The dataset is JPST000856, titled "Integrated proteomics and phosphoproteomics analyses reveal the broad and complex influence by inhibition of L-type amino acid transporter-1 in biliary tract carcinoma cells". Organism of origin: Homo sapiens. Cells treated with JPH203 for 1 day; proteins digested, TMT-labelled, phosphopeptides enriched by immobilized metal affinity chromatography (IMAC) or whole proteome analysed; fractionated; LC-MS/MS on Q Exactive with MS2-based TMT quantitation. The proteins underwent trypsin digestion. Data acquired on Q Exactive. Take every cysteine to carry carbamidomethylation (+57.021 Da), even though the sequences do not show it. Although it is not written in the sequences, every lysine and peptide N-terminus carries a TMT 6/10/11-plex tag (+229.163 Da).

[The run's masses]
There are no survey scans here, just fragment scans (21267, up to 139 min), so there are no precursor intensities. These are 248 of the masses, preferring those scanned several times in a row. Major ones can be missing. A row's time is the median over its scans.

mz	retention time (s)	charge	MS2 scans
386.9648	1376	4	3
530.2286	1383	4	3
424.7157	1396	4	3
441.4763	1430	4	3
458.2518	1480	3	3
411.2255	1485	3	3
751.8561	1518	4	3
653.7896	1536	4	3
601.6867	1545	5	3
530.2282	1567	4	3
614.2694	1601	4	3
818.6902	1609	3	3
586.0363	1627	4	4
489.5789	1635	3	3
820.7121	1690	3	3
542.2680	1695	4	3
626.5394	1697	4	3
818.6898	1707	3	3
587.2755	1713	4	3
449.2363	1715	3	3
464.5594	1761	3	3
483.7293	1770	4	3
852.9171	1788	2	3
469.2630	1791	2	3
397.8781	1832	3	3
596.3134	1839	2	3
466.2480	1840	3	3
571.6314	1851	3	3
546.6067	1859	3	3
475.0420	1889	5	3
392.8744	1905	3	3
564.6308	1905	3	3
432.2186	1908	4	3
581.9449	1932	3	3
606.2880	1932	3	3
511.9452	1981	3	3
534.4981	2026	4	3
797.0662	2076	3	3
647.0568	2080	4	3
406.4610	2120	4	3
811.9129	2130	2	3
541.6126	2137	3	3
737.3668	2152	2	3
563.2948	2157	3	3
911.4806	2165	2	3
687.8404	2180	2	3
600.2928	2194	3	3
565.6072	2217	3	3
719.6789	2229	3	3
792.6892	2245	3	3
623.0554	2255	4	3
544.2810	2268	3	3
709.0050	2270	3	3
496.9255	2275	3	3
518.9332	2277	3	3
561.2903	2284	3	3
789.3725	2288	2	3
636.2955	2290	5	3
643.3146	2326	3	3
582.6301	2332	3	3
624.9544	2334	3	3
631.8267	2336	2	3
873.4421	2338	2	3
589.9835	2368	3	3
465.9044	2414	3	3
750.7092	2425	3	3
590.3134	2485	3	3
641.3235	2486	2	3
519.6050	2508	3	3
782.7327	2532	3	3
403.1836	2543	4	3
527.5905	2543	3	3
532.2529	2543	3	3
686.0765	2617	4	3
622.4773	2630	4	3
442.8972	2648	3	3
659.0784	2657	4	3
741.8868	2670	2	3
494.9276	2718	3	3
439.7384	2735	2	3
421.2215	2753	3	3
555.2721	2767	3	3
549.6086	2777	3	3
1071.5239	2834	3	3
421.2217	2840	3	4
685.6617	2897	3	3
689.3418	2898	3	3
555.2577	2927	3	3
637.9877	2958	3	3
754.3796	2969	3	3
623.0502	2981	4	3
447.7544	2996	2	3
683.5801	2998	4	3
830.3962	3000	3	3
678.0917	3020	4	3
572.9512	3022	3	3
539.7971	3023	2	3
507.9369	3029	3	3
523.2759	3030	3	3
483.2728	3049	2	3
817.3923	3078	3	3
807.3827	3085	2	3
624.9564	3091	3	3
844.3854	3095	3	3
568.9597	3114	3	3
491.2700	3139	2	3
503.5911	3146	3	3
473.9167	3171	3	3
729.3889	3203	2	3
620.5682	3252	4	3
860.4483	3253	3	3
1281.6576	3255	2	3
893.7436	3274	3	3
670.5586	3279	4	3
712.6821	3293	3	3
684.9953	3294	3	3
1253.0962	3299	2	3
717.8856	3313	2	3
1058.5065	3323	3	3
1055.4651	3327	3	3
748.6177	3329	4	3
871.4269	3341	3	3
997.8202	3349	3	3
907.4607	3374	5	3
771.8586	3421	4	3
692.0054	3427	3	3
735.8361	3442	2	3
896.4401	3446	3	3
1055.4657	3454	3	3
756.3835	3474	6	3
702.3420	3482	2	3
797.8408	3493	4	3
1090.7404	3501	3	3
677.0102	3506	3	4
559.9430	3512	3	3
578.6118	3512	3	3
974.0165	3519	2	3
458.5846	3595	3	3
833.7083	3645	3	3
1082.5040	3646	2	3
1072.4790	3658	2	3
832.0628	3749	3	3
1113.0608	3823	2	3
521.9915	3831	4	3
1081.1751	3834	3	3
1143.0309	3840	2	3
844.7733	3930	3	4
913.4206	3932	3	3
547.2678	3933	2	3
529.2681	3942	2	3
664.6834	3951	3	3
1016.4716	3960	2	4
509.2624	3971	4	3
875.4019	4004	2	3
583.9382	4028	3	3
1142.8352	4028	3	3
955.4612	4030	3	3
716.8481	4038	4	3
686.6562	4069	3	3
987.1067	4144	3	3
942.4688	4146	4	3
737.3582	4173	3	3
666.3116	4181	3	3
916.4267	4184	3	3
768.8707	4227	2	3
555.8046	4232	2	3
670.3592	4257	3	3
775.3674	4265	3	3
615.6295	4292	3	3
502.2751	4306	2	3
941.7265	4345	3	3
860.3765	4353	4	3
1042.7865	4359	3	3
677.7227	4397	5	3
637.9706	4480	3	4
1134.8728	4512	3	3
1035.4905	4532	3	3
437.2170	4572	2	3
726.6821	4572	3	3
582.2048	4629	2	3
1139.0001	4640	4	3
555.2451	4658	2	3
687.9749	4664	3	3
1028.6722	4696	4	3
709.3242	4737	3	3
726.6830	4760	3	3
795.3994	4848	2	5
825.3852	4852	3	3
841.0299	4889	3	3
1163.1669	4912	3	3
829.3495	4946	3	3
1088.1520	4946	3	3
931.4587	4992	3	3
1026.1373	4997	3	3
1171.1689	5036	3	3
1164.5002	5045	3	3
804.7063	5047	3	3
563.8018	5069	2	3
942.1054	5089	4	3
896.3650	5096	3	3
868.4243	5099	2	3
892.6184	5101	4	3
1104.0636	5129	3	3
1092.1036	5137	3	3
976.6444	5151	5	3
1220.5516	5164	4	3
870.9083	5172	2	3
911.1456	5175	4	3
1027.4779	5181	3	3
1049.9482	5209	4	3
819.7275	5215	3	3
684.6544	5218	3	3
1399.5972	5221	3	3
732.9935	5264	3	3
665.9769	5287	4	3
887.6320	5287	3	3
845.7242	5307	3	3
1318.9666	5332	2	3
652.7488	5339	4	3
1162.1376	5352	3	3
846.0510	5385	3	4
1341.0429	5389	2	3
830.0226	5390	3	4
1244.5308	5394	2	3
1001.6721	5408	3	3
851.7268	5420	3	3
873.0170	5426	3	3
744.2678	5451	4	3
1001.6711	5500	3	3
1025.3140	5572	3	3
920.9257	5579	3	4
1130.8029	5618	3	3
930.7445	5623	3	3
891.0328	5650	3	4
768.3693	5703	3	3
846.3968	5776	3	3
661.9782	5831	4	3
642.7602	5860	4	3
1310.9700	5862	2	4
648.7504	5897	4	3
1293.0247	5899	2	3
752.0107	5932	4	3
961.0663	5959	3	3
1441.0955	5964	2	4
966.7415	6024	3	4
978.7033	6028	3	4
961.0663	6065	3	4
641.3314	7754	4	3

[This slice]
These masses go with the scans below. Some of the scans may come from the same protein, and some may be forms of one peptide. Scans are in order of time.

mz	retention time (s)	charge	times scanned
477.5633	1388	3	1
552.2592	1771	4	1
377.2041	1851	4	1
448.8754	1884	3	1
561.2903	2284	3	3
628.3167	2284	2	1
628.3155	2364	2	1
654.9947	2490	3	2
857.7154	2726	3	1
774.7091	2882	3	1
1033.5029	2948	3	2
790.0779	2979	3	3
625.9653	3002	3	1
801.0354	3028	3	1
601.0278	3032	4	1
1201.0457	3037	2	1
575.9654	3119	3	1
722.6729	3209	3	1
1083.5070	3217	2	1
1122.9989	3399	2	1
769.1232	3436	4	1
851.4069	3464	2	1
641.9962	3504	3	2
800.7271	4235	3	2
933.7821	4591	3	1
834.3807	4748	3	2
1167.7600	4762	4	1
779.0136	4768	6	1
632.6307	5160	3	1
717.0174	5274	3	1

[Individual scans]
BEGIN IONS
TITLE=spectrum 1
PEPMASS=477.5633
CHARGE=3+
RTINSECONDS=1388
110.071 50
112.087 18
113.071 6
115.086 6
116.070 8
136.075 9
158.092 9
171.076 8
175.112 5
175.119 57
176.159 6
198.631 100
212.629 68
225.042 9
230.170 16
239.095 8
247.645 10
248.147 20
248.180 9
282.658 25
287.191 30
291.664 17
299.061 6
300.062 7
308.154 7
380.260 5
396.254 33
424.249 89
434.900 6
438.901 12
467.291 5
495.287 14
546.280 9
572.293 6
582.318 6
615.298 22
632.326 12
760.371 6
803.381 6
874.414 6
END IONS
Assignment: GHASTSS(+79.97)YRR
Assignment confidence: 0.45
Could also be: GHASTS(+79.97)SYRR, probability 0.25; GHAST(+79.97)SSYRR, probability 0.20
The site of the modification is ambiguous.
Peak annotations (top candidate): 110.071 (Imm-H); 112.087 (Imm-R-17); 136.075 (Imm-Y); 158.092 (y(1)-17); 175.119 (y(1)); 212.629 (b(2)^2); 230.170 (intact tag); 247.645 (y(3)^2); 248.147 (b(3)^2); 282.658 (b(4)-18^2); 287.191 (b(1)); 291.664 (b(4)^2); 396.254 (a(2)); 424.249 (b(2)); 467.291 (a(3)); 495.287 (b(3)); 582.318 (b(4))

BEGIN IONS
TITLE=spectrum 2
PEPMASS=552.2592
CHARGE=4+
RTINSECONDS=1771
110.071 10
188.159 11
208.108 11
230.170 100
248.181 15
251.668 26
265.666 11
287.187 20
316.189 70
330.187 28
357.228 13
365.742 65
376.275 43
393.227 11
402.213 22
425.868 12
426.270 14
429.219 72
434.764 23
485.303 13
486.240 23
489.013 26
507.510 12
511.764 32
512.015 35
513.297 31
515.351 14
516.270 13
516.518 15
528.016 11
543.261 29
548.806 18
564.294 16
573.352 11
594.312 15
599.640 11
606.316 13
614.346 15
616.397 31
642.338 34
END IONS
Assignment: RGSEM(+15.99)DNNCS(+79.97)PTRK
Assignment confidence: 0.90
Could also be: nothing close
Peak annotations: 230.170 (intact tag); 265.666 (b(3)^2); 330.187 (b(4)^2); 357.228 (y(4)-17^2); 365.742 (y(4)^2); 376.275 (y(1)); 426.270 (b(2)-17); 513.297 (b(3)-17); 515.351 (y(2)-17); 594.312 (y(8)-98^2); 616.397 (y(3)-17); 642.338 (b(4)-17)

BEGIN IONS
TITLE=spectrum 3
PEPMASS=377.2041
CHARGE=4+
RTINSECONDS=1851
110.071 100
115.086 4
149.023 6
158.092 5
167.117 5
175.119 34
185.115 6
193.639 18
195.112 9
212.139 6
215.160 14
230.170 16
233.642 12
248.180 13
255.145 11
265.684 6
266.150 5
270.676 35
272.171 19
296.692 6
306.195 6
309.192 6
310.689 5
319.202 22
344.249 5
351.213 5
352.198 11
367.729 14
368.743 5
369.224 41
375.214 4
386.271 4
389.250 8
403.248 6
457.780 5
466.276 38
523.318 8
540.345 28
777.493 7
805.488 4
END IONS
Assignment: RAT(+79.97)PPAHPPPR
Assignment confidence: 0.99
Could also be: nothing close
Peak annotations: 110.071 (Imm-H); 158.092 (y(1)-17); 167.117 (PP-28 internal); 175.119 (y(1)); 185.115 (y(3)^2); 193.639 (b(1)^2); 195.112 (PP internal); 230.170 (intact tag); 233.642 (y(4)^2); 255.145 (y(2)-17); 266.150 (PPA internal); 270.676 (b(3)-98^2); 272.171 (y(2)); 319.202 (b(4)-98^2); 351.213 (y(3)-18); 352.198 (y(3)-17); 367.729 (b(5)-98^2); 369.224 (y(3)); 386.271 (b(1)); 403.248 (b(6)-98^2); 466.276 (y(4)); 540.345 (b(3)-98); 805.488 (b(6)-98)

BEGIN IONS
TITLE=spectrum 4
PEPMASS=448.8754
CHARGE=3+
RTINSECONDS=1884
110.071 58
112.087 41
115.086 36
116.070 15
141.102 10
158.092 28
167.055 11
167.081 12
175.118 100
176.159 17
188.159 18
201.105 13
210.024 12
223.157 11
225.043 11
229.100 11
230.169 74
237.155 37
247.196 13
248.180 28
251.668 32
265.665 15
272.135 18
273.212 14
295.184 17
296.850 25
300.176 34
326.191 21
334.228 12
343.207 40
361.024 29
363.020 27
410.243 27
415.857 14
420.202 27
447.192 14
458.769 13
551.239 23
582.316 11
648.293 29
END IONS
Assignment: no confident match

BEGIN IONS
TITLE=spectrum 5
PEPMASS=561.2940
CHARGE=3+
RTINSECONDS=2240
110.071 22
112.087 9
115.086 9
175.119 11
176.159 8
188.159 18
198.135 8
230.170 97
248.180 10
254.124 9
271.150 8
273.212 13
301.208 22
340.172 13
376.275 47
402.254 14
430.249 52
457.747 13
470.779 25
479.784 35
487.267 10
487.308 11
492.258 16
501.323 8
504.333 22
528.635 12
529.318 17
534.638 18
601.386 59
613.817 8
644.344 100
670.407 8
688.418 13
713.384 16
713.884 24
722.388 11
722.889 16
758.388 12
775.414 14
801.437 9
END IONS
Assignment: AEVDNRS(+79.97)PQK
Assignment confidence: 0.99
Could also be: nothing close
Peak annotations: 112.087 (Imm-R-17); 230.170 (intact tag); 271.150 (NR internal); 273.212 (a(1)); 301.208 (b(1)); 376.275 (y(1)); 402.254 (a(2)); 430.249 (b(2)); 457.747 (b(6)^2); 470.779 (y(6)-98^2); 487.308 (y(2)-17); 492.258 (b(7)-98^2); 501.323 (a(3)); 504.333 (y(2)); 528.635 (precursor-98^3); 529.318 (b(3)); 601.386 (y(3)); 644.344 (b(4)); 670.407 (y(4)-98); 758.388 (b(5))

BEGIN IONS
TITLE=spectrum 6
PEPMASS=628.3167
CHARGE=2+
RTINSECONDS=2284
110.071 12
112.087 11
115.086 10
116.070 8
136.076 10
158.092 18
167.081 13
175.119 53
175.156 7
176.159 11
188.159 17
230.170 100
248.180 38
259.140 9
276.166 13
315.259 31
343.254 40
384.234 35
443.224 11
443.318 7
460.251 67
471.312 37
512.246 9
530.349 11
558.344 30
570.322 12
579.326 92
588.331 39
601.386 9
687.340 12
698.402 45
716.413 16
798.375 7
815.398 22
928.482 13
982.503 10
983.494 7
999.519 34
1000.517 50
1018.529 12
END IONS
Assignment: LQSAS(+79.97)PSTR
Assignment confidence: 0.98
Could also be: nothing close
Peak annotations: 112.087 (Imm-R-17); 158.092 (y(1)-17); 175.119 (y(1)); 230.170 (intact tag); 259.140 (y(2)-17); 276.166 (y(2)); 315.259 (a(1)); 343.254 (b(1)); 443.224 (y(4)-17); 443.318 (a(2)); 460.251 (y(4)); 471.312 (b(2)); 530.349 (a(3)); 558.344 (b(3)); 579.326 (precursor-98^2); 687.340 (y(7)-98); 698.402 (b(5)-98); 815.398 (y(8)-98)

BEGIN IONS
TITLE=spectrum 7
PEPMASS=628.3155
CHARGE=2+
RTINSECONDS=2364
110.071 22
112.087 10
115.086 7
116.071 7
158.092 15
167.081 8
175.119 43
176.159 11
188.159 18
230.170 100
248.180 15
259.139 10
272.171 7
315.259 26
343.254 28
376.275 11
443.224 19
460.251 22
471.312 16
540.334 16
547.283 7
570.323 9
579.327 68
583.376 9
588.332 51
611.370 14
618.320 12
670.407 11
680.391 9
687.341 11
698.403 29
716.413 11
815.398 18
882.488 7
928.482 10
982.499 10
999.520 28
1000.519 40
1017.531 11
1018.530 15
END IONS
Same precursor as scan 6. A modification may sit on another residue here, which would move the fragments between the two sites. Recurring here: scan 6's b(1), b(2), y(1) and y(4).
Assignment: LQS(+79.97)ASPSTR
Assignment confidence: 0.99
Could also be: nothing close
Peak annotations: 112.087 (Imm-R-17); 158.092 (y(1)-17); 175.119 (y(1)); 230.170 (intact tag); 259.139 (y(2)-17); 315.259 (a(1)); 343.254 (b(1)); 443.224 (y(4)-17); 460.251 (y(4)); 471.312 (b(2)); 540.334 (b(3)-98); 547.283 (y(5)); 579.327 (precursor-98^2); 611.370 (b(4)-98); 618.320 (y(6)); 687.341 (y(7)-98); 698.403 (b(5)-98); 815.398 (y(8)-98); 882.488 (b(7)-98)

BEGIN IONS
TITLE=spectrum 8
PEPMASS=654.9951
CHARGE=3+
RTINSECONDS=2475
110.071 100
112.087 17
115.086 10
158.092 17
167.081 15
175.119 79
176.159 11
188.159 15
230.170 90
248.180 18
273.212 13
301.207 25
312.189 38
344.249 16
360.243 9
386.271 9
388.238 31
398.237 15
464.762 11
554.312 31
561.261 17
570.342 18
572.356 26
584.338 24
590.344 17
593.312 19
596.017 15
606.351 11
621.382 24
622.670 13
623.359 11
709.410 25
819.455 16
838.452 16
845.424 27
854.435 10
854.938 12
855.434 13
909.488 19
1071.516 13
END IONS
Assignment: ASPS(+79.97)PPAHAEHGGVLAR
Assignment confidence: 0.98
Could also be: nothing close
Peak annotations: 110.071 (Imm-H); 112.087 (Imm-R-17); 158.092 (y(1)-17); 175.119 (y(1)); 230.170 (intact tag); 273.212 (a(1)); 301.207 (b(1)); 360.243 (a(2)); 388.238 (b(2)); 554.312 (b(4)-98); 572.356 (y(6)); 709.410 (y(7)); 819.455 (b(7)-98); 838.452 (y(8)); 909.488 (y(9))

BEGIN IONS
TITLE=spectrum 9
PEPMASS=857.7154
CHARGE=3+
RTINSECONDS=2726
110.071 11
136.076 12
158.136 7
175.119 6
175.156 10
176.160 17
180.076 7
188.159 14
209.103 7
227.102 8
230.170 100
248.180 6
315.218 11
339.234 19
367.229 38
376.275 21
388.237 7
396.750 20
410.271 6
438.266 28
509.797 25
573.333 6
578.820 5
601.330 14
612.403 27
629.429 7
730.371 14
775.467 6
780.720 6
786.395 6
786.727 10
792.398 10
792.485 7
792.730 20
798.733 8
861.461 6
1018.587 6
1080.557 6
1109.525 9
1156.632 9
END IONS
Assignment: HAYEGS(+79.97)SSGNSS(+79.97)PEYPRK
Assignment confidence: 0.20
Could also be: HAYEGSS(+79.97)SGNSS(+79.97)PEYPRK, probability 0.15; HAYEGSSS(+79.97)GNSS(+79.97)PEYPRK, probability 0.15; HAYEGSSSGNS(+79.97)S(+79.97)PEYPRK, probability 0.15
The site of the modification is ambiguous.
Peak annotations (top candidate): 110.071 (Imm-H); 136.076 (Imm-Y); 227.102 (PE internal); 230.170 (intact tag); 315.218 (y(3)^2); 339.234 (a(1)); 367.229 (b(1)); 376.275 (y(1)); 388.237 (y(4)-17^2); 396.750 (y(4)^2); 410.271 (a(2)); 438.266 (b(2)); 509.797 (y(6)^2); 573.333 (a(3)); 601.330 (b(3)); 612.403 (y(3)-17); 629.429 (y(3)); 730.371 (b(4)); 775.467 (y(4)-17); 792.485 (y(4)); 1018.587 (y(6))

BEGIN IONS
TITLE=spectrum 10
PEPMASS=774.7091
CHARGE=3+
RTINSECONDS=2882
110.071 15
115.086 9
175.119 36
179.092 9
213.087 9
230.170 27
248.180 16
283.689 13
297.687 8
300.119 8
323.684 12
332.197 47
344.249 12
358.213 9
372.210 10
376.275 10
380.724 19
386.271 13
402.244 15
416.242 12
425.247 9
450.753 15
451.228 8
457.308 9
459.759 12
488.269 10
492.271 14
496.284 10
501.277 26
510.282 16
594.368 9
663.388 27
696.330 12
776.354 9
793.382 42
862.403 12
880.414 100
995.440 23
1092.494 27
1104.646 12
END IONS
Assignment: RAHS(+79.97)PASTLPNSPGSTFER with an M+1 precursor
Assignment confidence: 0.85
Could also be: RAHSPAST(+79.97)LPN(+0.98)SPGSTFER, probability 0.10
Peak annotations (top candidate): 110.071 (Imm-H); 175.119 (y(1)); 230.170 (intact tag); 297.687 (b(3)^2); 332.197 (b(4)-98^2); 380.724 (b(5)-98^2); 386.271 (b(1)); 416.242 (b(6)-98^2); 451.228 (y(3)); 457.308 (b(2)); 459.759 (b(7)-98^2); 510.282 (b(8)-98^2); 594.368 (b(3)); 663.388 (b(4)-98); 696.330 (y(6)); 776.354 (y(7)-17); 793.382 (y(7)); 862.403 (y(8)-18); 880.414 (y(8))

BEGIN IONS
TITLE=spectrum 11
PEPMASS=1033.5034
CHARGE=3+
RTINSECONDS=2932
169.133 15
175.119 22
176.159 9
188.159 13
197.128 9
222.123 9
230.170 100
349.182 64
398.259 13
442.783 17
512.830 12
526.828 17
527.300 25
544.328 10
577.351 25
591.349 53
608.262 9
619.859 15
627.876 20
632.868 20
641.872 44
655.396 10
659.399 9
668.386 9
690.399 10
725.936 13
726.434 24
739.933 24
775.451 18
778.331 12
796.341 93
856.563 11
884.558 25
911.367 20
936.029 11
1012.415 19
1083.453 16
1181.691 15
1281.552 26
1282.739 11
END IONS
Assignment: PAEKPAETPVATS(+79.97)PTATDSTSGDSSR
Assignment confidence: 0.85
Could also be: PAEKPAETPVAT(+79.97)SPTATDSTSGDSSR, probability 0.10
The site of the modification is ambiguous.
Peak annotations (top candidate): 169.133 (PV-28 internal); 175.119 (y(1)); 197.128 (PV internal); 230.170 (intact tag); 349.182 (y(3)); 398.259 (b(2)); 442.783 (b(4)^2); 526.828 (b(6)^2); 527.300 (b(3)); 591.349 (b(7)^2); 608.262 (y(6)); 632.868 (b(8)-18^2); 641.872 (b(8)^2); 655.396 (AEKP internal); 690.399 (b(9)^2); 739.933 (b(10)^2); 775.451 (b(11)^2); 778.331 (y(8)-18); 796.341 (y(8)); 856.563 (a(4)); 884.558 (b(4)); 911.367 (y(9)); 1012.415 (y(10)); 1083.453 (y(11)); 1181.691 (b(7)); 1281.552 (y(13)); 1282.739 (b(8))

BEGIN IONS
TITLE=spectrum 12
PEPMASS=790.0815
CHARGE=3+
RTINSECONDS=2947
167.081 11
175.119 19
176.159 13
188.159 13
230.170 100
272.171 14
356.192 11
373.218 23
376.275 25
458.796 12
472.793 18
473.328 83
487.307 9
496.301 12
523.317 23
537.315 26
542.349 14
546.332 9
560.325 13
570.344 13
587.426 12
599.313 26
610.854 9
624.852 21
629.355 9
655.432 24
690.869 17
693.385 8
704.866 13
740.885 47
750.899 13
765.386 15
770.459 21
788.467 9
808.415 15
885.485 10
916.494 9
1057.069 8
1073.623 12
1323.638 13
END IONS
Assignment: S(+79.97)DQRENSPVQSIRSPK with an M+2 precursor
Assignment confidence: 0.20
Could also be: KDITT(+79.97)S(+79.97)ADQIAEVK with an M+2 precursor, probability 0.15; KDIT(+79.97)TS(+79.97)ADQIAEVK with an M+2 precursor, probability 0.10; KDIT(+79.97)T(+79.97)SADQIAEVK with an M+2 precursor, probability 0.10
Peak annotations (top candidate): 230.170 (intact tag); 272.171 (y(3)-17^2); 376.275 (y(1)); 458.796 (y(6)^2); 473.328 (y(2)); 542.349 (y(3)-18)

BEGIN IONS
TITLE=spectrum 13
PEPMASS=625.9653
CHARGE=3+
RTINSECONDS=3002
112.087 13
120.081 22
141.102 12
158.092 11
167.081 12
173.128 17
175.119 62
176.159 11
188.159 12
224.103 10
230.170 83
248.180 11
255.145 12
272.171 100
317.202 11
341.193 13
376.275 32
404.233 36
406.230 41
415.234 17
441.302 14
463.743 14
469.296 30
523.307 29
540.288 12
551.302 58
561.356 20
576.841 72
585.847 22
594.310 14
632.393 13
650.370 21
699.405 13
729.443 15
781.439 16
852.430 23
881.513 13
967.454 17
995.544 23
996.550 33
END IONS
Assignment: SSFVSDN(+0.98)S(+79.97)LNRSPR
Assignment confidence: 0.85
Could also be: nothing close
Peak annotations: 112.087 (Imm-R-17); 120.081 (Imm-F); 158.092 (y(1)-17); 175.119 (y(1)); 230.170 (intact tag); 255.145 (y(2)-17); 272.171 (y(2)); 317.202 (b(1)); 341.193 (y(3)-18); 404.233 (b(2)); 406.230 (y(7)-98^2); 463.743 (y(8)-98^2); 523.307 (a(3)); 551.302 (b(3)); 650.370 (b(4)); 852.430 (b(6)); 967.454 (b(7))

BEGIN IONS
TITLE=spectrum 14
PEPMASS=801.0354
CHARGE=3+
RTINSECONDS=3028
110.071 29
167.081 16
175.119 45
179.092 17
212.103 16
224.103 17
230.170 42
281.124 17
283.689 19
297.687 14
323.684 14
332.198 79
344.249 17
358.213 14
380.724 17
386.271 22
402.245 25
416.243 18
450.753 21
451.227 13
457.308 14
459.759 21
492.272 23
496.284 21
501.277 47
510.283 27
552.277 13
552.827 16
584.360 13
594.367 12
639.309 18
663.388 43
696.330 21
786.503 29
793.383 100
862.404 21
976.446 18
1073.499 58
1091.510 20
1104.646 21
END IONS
Assignment: RAHS(+79.97)PASTLPNS(+79.97)PGSTFER
Assignment confidence: 0.99
Could also be: nothing close
Peak annotations: 110.071 (Imm-H); 175.119 (y(1)); 212.103 (PN internal); 230.170 (intact tag); 297.687 (b(3)^2); 332.198 (b(4)-98^2); 380.724 (b(5)-98^2); 386.271 (b(1)); 416.243 (b(6)-98^2); 451.227 (y(3)); 457.308 (b(2)); 459.759 (b(7)-98^2); 510.283 (b(8)-98^2); 552.277 (y(4)); 594.367 (b(3)); 639.309 (y(5)); 663.388 (b(4)-98); 696.330 (y(6)); 793.383 (y(7)); 862.404 (y(8)-98); 976.446 (y(9)-98); 1073.499 (y(10)-98)

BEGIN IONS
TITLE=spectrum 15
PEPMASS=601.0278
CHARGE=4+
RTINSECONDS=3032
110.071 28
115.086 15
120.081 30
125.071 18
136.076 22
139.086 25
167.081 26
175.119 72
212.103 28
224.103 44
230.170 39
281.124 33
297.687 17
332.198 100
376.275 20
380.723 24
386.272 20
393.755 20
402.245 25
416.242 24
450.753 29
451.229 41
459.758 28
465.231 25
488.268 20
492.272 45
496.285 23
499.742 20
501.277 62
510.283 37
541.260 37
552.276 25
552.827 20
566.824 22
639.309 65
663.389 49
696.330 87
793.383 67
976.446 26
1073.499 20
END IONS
The same neutral mass as scan 14, at another charge and at about the same time. Shared peaks include that scan's b(1), b(3)^2, y(1), y(3), y(4), y(5), y(6) and y(7).
Assignment: RAHS(+79.97)PASTLPNS(+79.97)PGSTFER
Assignment confidence: 0.99
Could also be: nothing close
Peak annotations: 110.071 (Imm-H); 120.081 (Imm-F); 175.119 (y(1)); 212.103 (PN internal); 230.170 (intact tag); 297.687 (b(3)^2); 332.198 (b(4)-98^2); 380.723 (b(5)-98^2); 386.272 (b(1)); 416.242 (b(6)-98^2); 451.229 (y(3)); 459.758 (b(7)-98^2); 465.231 (b(6)^2); 499.742 (b(7)-18^2); 510.283 (b(8)-98^2); 552.276 (y(4)); 566.824 (b(9)-98^2); 639.309 (y(5)); 663.389 (b(4)-98); 696.330 (y(6)); 793.383 (y(7)); 976.446 (y(9)-98); 1073.499 (y(10)-98)

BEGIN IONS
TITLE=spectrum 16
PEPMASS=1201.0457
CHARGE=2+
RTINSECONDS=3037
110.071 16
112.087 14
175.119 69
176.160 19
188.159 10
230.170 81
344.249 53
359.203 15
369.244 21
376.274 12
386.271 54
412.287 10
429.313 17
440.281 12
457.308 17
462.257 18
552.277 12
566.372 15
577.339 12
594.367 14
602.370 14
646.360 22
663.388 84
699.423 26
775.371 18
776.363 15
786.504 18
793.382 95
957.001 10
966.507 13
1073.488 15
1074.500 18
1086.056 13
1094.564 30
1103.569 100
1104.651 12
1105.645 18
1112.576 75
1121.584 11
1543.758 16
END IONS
The same neutral mass as scan 15, in a different charge state and at about the same time. Recurring here: that scan's b(1), y(1), y(4) and y(7).
Assignment: RAHS(+79.97)PASTLPNS(+79.97)PGSTFER
Assignment confidence: 0.75
Could also be: RAHSPAS(+79.97)TLPNS(+79.97)PGSTFER, probability 0.05
The site of the modification is ambiguous.
Peak annotations (top candidate): 110.071 (Imm-H); 112.087 (Imm-R-17); 175.119 (y(1)); 230.170 (intact tag); 386.271 (b(1)); 429.313 (a(2)); 440.281 (b(2)-17); 457.308 (b(2)); 552.277 (y(4)); 566.372 (a(3)); 577.339 (b(3)-17); 594.367 (b(3)); 663.388 (b(4)-98); 775.371 (y(7)-18); 776.363 (y(7)-17); 793.382 (y(7))

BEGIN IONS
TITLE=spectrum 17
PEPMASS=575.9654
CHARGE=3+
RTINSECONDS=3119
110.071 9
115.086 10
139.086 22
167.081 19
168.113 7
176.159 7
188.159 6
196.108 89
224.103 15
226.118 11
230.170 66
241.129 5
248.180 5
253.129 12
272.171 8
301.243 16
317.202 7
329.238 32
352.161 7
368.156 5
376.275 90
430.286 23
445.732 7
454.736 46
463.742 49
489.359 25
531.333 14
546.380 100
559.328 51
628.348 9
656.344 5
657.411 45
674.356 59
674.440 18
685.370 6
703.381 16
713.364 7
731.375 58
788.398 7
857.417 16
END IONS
Assignment: VTEN(+0.98)GGS(+79.97)PQGIK
Assignment confidence: 0.90
Could also be: nothing close
Peak annotations: 226.118 (PQ internal); 230.170 (intact tag); 301.243 (a(1)); 329.238 (b(1)); 376.275 (y(1)); 430.286 (b(2)); 489.359 (y(2)); 531.333 (a(3)); 546.380 (y(3)); 559.328 (b(3)); 656.344 (b(4)-18); 657.411 (y(4)-17); 674.356 (b(4)); 674.440 (y(4)); 703.381 (a(5)); 713.364 (b(5)-18); 731.375 (b(5)); 788.398 (b(6)); 857.417 (b(7)-98)

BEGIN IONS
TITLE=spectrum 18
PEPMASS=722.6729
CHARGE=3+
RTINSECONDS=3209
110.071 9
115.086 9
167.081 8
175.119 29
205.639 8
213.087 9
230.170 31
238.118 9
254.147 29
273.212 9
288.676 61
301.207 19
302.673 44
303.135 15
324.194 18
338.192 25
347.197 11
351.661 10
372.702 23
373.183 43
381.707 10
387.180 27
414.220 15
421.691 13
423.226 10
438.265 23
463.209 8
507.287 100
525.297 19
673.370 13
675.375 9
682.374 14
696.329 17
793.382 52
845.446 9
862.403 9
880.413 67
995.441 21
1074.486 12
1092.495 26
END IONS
Compared with scan 15, the neutral mass is about 235.09 Da lighter. The peaks in common include scan 15's y(1), y(6) and y(7).
Assignment: AHSPAS(+79.97)TLPN(+0.98)SPGSTFER
Assignment confidence: 0.80
Could also be: AHS(+79.97)PASTLPNSPGSTFER with an M+1 precursor, probability 0.10
Peak annotations (top candidate): 110.071 (Imm-H); 175.119 (y(1)); 213.087 (PN(+0.98) internal); 230.170 (intact tag); 254.147 (b(3)-18^2); 273.212 (a(1)); 301.207 (b(1)); 302.673 (b(4)-18^2); 338.192 (b(5)-18^2); 347.197 (b(5)^2); 381.707 (b(6)-98^2); 421.691 (b(6)-18^2); 438.265 (b(2)); 507.287 (b(3)-18); 525.297 (b(3)); 675.375 (b(5)-18); 696.329 (y(6)); 793.382 (y(7)); 862.403 (y(8)-18); 880.413 (y(8)); 995.441 (y(9)); 1074.486 (y(10)-18); 1092.495 (y(10))

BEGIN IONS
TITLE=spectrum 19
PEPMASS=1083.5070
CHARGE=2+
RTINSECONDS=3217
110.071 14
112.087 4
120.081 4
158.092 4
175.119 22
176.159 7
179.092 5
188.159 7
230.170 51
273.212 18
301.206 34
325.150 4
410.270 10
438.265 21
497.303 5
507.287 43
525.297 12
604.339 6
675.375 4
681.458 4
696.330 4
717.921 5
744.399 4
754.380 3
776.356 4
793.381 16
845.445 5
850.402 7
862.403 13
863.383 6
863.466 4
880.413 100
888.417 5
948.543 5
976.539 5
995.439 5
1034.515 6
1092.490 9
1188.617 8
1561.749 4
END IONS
Against scan 15, this peptide measures about 235.08 Da lighter. Shared peaks include scan 15's y(1), y(6) and y(7).
Assignment: AHSPAST(+79.97)LPN(+0.98)SPGSTFER
Assignment confidence: 0.90
Could also be: nothing close
Peak annotations: 110.071 (Imm-H); 112.087 (Imm-R-17); 120.081 (Imm-F); 158.092 (y(1)-17); 175.119 (y(1)); 230.170 (intact tag); 273.212 (a(1)); 301.206 (b(1)); 410.270 (a(2)); 438.265 (b(2)); 497.303 (a(3)); 507.287 (b(3)-18); 525.297 (b(3)); 604.339 (b(4)-18); 675.375 (b(5)-18); 696.330 (y(6)); 776.356 (y(7)-17); 793.381 (y(7)); 862.403 (y(8)-18); 863.383 (y(8)-17); 880.413 (y(8)); 976.539 (b(8)-98); 995.439 (y(9)); 1034.515 (precursor-98^2); 1092.490 (y(10)); 1188.617 (b(10)-98)

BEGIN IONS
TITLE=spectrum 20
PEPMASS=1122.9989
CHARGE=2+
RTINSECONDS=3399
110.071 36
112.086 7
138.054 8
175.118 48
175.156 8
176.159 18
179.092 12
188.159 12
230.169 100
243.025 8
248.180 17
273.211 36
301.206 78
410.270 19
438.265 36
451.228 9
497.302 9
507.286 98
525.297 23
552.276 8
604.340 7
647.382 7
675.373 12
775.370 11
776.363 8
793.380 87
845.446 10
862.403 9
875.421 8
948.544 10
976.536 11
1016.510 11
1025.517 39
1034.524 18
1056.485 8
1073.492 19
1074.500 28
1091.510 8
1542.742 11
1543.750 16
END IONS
Relative to scan 19, the neutral mass is about 78.98 Da heavier. Recurring here: that scan's b(1), b(2), y(1) and y(7).
Assignment: AHS(+79.97)PASTLPNS(+79.97)PGSTFER
Assignment confidence: 0.80
Could also be: AHSPAS(+79.97)TLPNS(+79.97)PGSTFER, probability 0.15
The site of the modification is ambiguous.
Peak annotations (top candidate): 110.071 (Imm-H); 112.086 (Imm-R-17); 175.118 (y(1)); 230.169 (intact tag); 273.211 (a(1)); 301.206 (b(1)); 410.270 (a(2)); 438.265 (b(2)); 451.228 (y(3)); 507.286 (b(3)-98); 552.276 (y(4)); 604.340 (b(4)-98); 675.373 (b(5)-98); 775.370 (y(7)-18); 793.380 (y(7)); 862.403 (y(8)-98); 976.536 (b(8)-98); 1073.492 (y(10)-98); 1542.742 (y(15)-98); 1543.750 (y(15)-98 13C)

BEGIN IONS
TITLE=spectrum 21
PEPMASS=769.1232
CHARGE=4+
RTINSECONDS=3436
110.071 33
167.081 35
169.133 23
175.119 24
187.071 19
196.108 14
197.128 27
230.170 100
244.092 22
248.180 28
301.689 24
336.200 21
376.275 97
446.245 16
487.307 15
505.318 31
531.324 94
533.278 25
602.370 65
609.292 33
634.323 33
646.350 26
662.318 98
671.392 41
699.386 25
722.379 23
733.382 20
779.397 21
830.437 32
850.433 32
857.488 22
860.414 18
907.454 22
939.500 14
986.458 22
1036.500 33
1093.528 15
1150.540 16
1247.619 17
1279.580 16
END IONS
Assignment: ESSEPTGS(+79.97)PAPVIQHSSATAPSN(+0.98)GLSVR
Assignment confidence: 0.90
Could also be: nothing close
Peak annotations: 110.071 (Imm-H); 175.119 (y(1)); 230.170 (intact tag); 446.245 (b(2)); 531.324 (y(5)); 533.278 (b(3)); 634.323 (a(4)); 646.350 (y(6)); 662.318 (b(4)); 733.382 (y(7)); 830.437 (y(8)); 860.414 (b(6)); 986.458 (b(8)-98); 1247.619 (y(13))

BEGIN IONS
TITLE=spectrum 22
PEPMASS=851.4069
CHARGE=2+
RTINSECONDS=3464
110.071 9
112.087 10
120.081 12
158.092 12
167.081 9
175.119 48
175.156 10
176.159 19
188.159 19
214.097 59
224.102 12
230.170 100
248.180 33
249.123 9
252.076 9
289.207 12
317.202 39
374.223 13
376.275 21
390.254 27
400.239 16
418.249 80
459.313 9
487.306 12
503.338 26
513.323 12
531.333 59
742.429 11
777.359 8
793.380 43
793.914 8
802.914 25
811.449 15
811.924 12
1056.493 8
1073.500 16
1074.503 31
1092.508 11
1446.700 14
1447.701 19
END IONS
Assignment: STLPNS(+79.97)PGSTFER
Assignment confidence: 0.99
Could also be: nothing close
Peak annotations: 112.087 (Imm-R-17); 120.081 (Imm-F); 158.092 (y(1)-17); 175.119 (y(1)); 230.170 (intact tag); 249.123 (TF internal); 289.207 (a(1)); 317.202 (b(1)); 390.254 (a(2)); 400.239 (b(2)-18); 418.249 (b(2)); 503.338 (a(3)); 513.323 (b(3)-18); 531.333 (b(3)); 742.429 (b(5)); 793.380 (y(7)); 811.449 (b(6)-98); 1073.500 (y(10)-98)

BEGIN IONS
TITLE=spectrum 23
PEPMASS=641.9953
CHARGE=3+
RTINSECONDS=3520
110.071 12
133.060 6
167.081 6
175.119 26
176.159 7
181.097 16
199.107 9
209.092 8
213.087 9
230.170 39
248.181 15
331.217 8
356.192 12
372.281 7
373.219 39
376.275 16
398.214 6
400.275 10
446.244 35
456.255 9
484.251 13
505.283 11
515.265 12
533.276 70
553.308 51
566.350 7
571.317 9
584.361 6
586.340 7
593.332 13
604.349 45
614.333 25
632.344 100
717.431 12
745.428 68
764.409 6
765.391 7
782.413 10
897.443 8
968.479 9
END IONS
Assignment: TDSVIIADQTPT(+79.97)PTR
Assignment confidence: 0.90
Could also be: TDSVIIADQT(+79.97)PTPTR, probability 0.10
The site of the modification is ambiguous.
Peak annotations (top candidate): 175.119 (y(1)); 181.097 (TP-18 internal); 199.107 (TP internal); 230.170 (intact tag); 331.217 (b(1)); 356.192 (y(3)-17); 373.219 (y(3)); 446.244 (b(2)); 456.255 (y(4)-98); 505.283 (a(3)); 515.265 (b(3)-18); 533.276 (b(3)); 553.308 (y(5)-98); 604.349 (a(4)); 614.333 (b(4)-18); 632.344 (b(4)); 717.431 (a(5)); 745.428 (b(5)); 782.413 (y(7)-98); 897.443 (y(8)-98); 968.479 (y(9)-98)

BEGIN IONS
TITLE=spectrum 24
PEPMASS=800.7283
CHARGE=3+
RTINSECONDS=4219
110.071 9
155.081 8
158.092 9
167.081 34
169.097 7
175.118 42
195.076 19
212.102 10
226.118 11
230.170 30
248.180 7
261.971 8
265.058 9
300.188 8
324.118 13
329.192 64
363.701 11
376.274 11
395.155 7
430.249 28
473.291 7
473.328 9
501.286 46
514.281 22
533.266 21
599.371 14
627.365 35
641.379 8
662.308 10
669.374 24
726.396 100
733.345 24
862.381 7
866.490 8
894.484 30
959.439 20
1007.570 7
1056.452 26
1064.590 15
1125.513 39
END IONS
Assignment: AEAPAGPALGLPS(+79.97)PEAESGVDR
Assignment confidence: 0.99
Could also be: nothing close
Peak annotations: 155.081 (GP internal); 158.092 (y(1)-17); 169.097 (AP internal); 175.118 (y(1)); 226.118 (PAG internal); 230.170 (intact tag); 265.058 (PS(+79.97) internal); 430.249 (b(2)); 473.291 (a(3)); 501.286 (b(3)); 533.266 (y(5)); 641.379 (a(5)); 662.308 (y(6)); 669.374 (b(5)); 726.396 (b(6)); 733.345 (y(7)); 862.381 (y(8)); 866.490 (a(8)); 894.484 (b(8)); 959.439 (y(9)); 1007.570 (b(9)); 1064.590 (b(10)); 1125.513 (y(11)-98)

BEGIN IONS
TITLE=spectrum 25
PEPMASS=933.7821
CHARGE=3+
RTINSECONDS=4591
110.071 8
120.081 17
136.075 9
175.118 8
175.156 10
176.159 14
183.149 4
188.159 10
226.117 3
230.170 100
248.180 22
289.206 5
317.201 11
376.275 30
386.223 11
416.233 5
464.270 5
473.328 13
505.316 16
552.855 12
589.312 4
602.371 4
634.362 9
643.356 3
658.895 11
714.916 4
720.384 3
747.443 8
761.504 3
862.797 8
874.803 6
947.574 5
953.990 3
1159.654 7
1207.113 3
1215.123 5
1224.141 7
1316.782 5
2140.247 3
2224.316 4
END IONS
Assignment: SS(+79.97)QGS(+79.97)EFLEEPDKLEEK
Assignment confidence: 0.98
Could also be: nothing close
Peak annotations: 120.081 (Imm-F); 230.170 (intact tag); 289.206 (a(1)); 317.201 (b(1)); 376.275 (y(1)); 386.223 (b(2)-98); 505.316 (y(2)); 552.855 (y(5)^2); 634.362 (y(3)); 658.895 (y(7)^2); 747.443 (y(4)); 1316.782 (y(7))

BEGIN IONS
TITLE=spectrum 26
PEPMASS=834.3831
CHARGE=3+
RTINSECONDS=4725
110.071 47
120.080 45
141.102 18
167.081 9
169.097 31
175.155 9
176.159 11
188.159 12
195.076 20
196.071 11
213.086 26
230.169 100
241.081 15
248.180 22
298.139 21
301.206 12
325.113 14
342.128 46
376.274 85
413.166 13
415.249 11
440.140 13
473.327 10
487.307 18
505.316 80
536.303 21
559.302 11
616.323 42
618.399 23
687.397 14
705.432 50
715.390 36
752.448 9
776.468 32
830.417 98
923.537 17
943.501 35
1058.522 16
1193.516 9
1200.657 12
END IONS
Assignment: ANSGGVDLDS(+79.97)S(+79.97)GEFASIEK
Assignment confidence: 0.99
Could also be: nothing close
Peak annotations: 120.080 (Imm-F); 230.169 (intact tag); 301.206 (b(1)); 376.274 (y(1)); 415.249 (b(2)); 487.307 (y(2)-18); 505.316 (y(2)); 559.302 (b(4)); 616.323 (b(5)); 618.399 (y(3)); 687.397 (a(6)); 705.432 (y(4)); 715.390 (b(6)); 776.468 (y(5)); 830.417 (b(7)); 923.537 (y(6)); 943.501 (b(8)); 1058.522 (b(9))

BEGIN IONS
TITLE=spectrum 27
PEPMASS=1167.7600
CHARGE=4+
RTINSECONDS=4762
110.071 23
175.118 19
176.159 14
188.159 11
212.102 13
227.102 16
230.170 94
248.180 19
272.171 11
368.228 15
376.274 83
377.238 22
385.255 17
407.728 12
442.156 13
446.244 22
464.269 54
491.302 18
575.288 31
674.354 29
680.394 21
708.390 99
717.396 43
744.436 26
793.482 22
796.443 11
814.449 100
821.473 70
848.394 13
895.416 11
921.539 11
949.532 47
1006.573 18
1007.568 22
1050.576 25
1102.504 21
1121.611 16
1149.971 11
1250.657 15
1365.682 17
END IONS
Assignment: FSPFLQTAEDNTQDEVAGAPADHHGPS(+79.97)DEEQGS(+79.97)PPEDK
Assignment confidence: 0.45
Could also be: FSPFLQTAEDNT(+79.97)QDEVAGAPADHHGPSDEEQGS(+79.97)PPEDK, probability 0.40; FSPFLQTAEDNT(+79.97)QDEVAGAPADHHGPS(+79.97)DEEQGSPPEDK, probability 0.05
The site of the modification is ambiguous.
Peak annotations (top candidate): 110.071 (Imm-H); 227.102 (PE internal); 230.170 (intact tag); 376.274 (y(1)); 377.238 (b(1)); 407.728 (y(5)^2); 464.269 (b(2)); 491.302 (y(2)); 680.394 (a(4)); 708.390 (b(4)); 717.396 (y(4)); 793.482 (a(5)); 796.443 (y(5)-18); 814.449 (y(5)); 821.473 (b(5)); 921.539 (a(6)); 949.532 (b(6)); 1050.576 (b(7)); 1121.611 (b(8)); 1250.657 (b(9)); 1365.682 (b(10))

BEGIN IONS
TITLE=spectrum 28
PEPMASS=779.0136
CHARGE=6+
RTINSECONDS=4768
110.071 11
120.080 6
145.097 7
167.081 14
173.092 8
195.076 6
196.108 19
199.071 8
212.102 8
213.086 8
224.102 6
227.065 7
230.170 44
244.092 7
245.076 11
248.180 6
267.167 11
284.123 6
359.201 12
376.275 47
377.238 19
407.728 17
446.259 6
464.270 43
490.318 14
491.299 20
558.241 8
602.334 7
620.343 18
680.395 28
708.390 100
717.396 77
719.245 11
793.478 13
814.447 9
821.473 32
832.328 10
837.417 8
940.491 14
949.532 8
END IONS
Assignment: FSPFLQT(+79.97)AEDNTQDEVAGAPADHHGPSDEEQGS(+79.97)PPEDK with an M+1 precursor
Assignment confidence: 0.45
Could also be: FSPFLQTAEDNTQDEVAGAPADHHGPS(+79.97)DEEQGS(+79.97)PPEDK with an M+1 precursor, probability 0.25; FSPFLQTAEDNT(+79.97)QDEVAGAPADHHGPSDEEQGS(+79.97)PPEDK with an M+1 precursor, probability 0.20
The site of the modification is ambiguous.
Peak annotations (top candidate): 110.071 (Imm-H); 120.080 (Imm-F); 227.065 (ED-18 internal); 230.170 (intact tag); 244.092 (QD internal); 245.076 (ED internal); 284.123 (PAD internal); 359.201 (y(4)^2); 376.275 (y(1)); 377.238 (b(1)); 407.728 (y(5)^2); 446.259 (b(2)-18); 464.270 (b(2)); 491.299 (y(2)); 558.241 (PADHH internal); 602.334 (y(3)-18); 620.343 (y(3)); 680.395 (a(4)); 708.390 (b(4)); 717.396 (y(4)); 793.478 (a(5)); 814.447 (y(5)); 821.473 (b(5)); 940.491 (y(7)-98); 949.532 (b(6))

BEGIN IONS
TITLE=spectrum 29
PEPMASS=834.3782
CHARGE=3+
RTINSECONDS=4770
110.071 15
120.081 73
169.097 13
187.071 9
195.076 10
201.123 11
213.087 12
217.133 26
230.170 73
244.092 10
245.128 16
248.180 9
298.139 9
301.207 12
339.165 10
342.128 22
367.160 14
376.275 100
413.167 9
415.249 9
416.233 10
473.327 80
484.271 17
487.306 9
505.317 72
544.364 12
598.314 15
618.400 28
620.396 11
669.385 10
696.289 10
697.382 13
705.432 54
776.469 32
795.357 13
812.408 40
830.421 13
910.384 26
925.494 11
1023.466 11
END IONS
The same precursor as scan 26. A modification may sit on another residue here, which would move the fragments between the two sites. The peaks in common include that scan's b(1), b(2), y(1), y(2), y(3), y(4) and y(5).
Assignment: ANS(+79.97)GGVDLDS(+79.97)SGEFASIEK
Assignment confidence: 0.55
Could also be: ANS(+79.97)GGVDLDSS(+79.97)GEFASIEK, probability 0.40
The site of the modification is ambiguous.
Peak annotations (top candidate): 120.081 (Imm-F); 187.071 (GE internal); 201.123 (SI internal); 230.170 (intact tag); 301.207 (b(1)); 376.275 (y(1)); 415.249 (b(2)); 484.271 (b(3)-98); 487.306 (y(2)-18); 505.317 (y(2)); 598.314 (b(5)-98); 618.400 (y(3)); 696.289 (b(5)); 697.382 (b(6)-98); 705.432 (y(4)); 776.469 (y(5)); 795.357 (b(6)); 812.408 (b(7)-98); 910.384 (b(7)); 925.494 (b(8)-98); 1023.466 (b(8))

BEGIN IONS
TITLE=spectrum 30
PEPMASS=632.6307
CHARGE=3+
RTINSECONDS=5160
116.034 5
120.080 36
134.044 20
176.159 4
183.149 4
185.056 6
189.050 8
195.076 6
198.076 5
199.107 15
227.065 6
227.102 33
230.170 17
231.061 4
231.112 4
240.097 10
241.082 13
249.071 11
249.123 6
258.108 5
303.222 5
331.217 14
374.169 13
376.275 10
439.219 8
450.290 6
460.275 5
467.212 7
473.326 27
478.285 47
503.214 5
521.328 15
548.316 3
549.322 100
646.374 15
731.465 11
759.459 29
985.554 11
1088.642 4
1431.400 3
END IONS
Assignment: TFAPLPEFEQEEDD
Assignment confidence: 0.99
Could also be: nothing close
Peak annotations: 116.034 (y(1)-18); 120.080 (Imm-F); 134.044 (y(1)); 199.107 (PE-28 internal); 227.102 (PE internal); 230.170 (intact tag); 231.061 (y(2)-18); 240.097 (EQ-18 internal); 249.071 (y(2)); 258.108 (EQ internal); 303.222 (a(1)); 331.217 (b(1)); 374.169 (PEF internal); 450.290 (a(2)); 460.275 (b(2)-18); 478.285 (b(2)); 503.214 (PEFE internal); 521.328 (a(3)); 549.322 (b(3)); 646.374 (b(4)); 731.465 (a(5)); 759.459 (b(5)); 985.554 (b(7))

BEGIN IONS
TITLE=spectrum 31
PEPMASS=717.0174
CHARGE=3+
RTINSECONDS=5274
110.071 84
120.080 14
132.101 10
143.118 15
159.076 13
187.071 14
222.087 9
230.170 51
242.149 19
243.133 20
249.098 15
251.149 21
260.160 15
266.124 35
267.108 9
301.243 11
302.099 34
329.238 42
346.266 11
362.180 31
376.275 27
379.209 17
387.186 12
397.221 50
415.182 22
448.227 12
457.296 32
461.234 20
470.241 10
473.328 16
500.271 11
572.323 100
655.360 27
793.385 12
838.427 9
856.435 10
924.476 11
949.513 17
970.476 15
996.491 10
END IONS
Assignment: VQDT(+79.97)SNTGLGEDIIHQL
Assignment confidence: 0.40
Could also be: VQDTS(+79.97)NTGLGEDIIHQL, probability 0.40; VQDTSNT(+79.97)GLGEDIIHQL, probability 0.15
The site of the modification is ambiguous.
Peak annotations (top candidate): 110.071 (Imm-H); 132.101 (y(1)); 159.076 (TG internal); 187.071 (GE internal); 230.170 (intact tag); 242.149 (y(2)-18); 243.133 (y(2)-17); 251.149 (IH internal); 260.160 (y(2)); 266.124 (HQ internal); 301.243 (a(1)); 302.099 (GED internal); 329.238 (b(1)); 379.209 (y(3)-18); 397.221 (y(3)); 415.182 (LGED internal); 457.296 (b(2)); 572.323 (b(3)); 655.360 (b(4)-98); 856.435 (b(6)-98); 924.476 (y(8))

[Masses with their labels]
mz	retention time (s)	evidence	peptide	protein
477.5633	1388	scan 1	GHASTSS(+79.97)YRR (site uncertain)	COL17A1
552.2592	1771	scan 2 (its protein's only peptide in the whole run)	RGSEM(+15.99)DNNCS(+79.97)PTRK	MBD4 (rests on one peptide)
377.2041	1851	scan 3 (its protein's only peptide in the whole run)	RAT(+79.97)PPAHPPPR	ATAT1 (rests on one peptide)
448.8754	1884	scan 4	unknown	-
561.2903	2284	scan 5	AEVDNRS(+79.97)PQK	OBI1
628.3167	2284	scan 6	LQSAS(+79.97)PSTR	COL17A1
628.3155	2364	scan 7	LQS(+79.97)ASPSTR	COL17A1
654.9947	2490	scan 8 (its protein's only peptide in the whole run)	ASPS(+79.97)PPAHAEHGGVLAR	ULK1 (rests on one peptide)
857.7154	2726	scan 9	HAYEGS(+79.97)SSGNSS(+79.97)PEYPRK (only a guess)	COL17A1, if the peptide is right
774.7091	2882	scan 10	RAHS(+79.97)PASTLPNSPGSTFER with an M+1 precursor (modification uncertain)	COL17A1
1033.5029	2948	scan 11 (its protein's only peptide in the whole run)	PAEKPAETPVATS(+79.97)PTATDSTSGDSSR (site uncertain)	RAD23B (rests on one peptide)
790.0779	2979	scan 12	S(+79.97)DQRENSPVQSIRSPK with an M+2 precursor (only a guess)	TICRR, if the peptide is right
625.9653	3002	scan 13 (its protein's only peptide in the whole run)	SSFVSDN(+0.98)S(+79.97)LNRSPR	ANKRD12 (rests on one peptide)
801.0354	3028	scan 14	RAHS(+79.97)PASTLPNS(+79.97)PGSTFER	COL17A1
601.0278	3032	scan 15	RAHS(+79.97)PASTLPNS(+79.97)PGSTFER	COL17A1
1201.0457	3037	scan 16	RAHS(+79.97)PASTLPNS(+79.97)PGSTFER (uncertain)	COL17A1, if the peptide is right
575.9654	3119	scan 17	VTEN(+0.98)GGS(+79.97)PQGIK	RREB1
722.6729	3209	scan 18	AHSPAS(+79.97)TLPN(+0.98)SPGSTFER (modification uncertain)	COL17A1
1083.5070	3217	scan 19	AHSPAST(+79.97)LPN(+0.98)SPGSTFER	COL17A1
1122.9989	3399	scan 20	AHS(+79.97)PASTLPNS(+79.97)PGSTFER (site uncertain)	COL17A1
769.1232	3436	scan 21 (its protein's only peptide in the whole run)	ESSEPTGS(+79.97)PAPVIQHSSATAPSN(+0.98)GLSVR	ATF7 (rests on one peptide)
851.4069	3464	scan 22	STLPNS(+79.97)PGSTFER	COL17A1
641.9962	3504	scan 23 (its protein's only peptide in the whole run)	TDSVIIADQTPT(+79.97)PTR (site uncertain)	ATF7 (rests on one peptide)
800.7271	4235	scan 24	AEAPAGPALGLPS(+79.97)PEAESGVDR	NCBP3
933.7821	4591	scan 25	SS(+79.97)QGS(+79.97)EFLEEPDKLEEK	OBI1
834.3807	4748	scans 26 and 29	ANSGGVDLDS(+79.97)S(+79.97)GEFASIEK	RREB1
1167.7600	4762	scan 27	FSPFLQTAEDNTQDEVAGAPADHHGPS(+79.97)DEEQGS(+79.97)PPEDK (site uncertain)	RREB1
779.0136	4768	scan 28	FSPFLQT(+79.97)AEDNTQDEVAGAPADHHGPSDEEQGS(+79.97)PPEDK with an M+1 precursor (site uncertain)	RREB1
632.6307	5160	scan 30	TFAPLPEFEQEEDD	TRIM33
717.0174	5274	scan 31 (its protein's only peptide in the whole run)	VQDT(+79.97)SNTGLGEDIIHQL (site uncertain)	WDR75 (rests on one peptide)

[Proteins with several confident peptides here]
- Scans 1, 6, 7, 10, 14, 15, 18, 19, 20 and 22: 5 peptides of Collagen alpha-1(XVII) chain (COL17A1, Q9UMD9). These scans cover residues 73-100 and 146-154 of its 1497 residues. Scans 9 and 16 may belong here too.
- Scans 5 and 25: 2 peptides of ORC ubiquitin ligase 1 (OBI1, Q5W0B1). These scans cover residues 204-213 and 570-586 of its 726 residues.
- Scans 17, 26, 27, 28 and 29: 3 peptides of Ras-responsive element-binding protein 1 (RREB1, Q92766). These scans cover residues 30-41, 1165-1183 and 1193-1230 of its 1687 residues.
- Scans 21 and 23: 2 peptides of Cyclic AMP-dependent transcription factor ATF-7 (ATF7, P17544). These scans cover residues 42-56 and 416-443 of its 483 residues.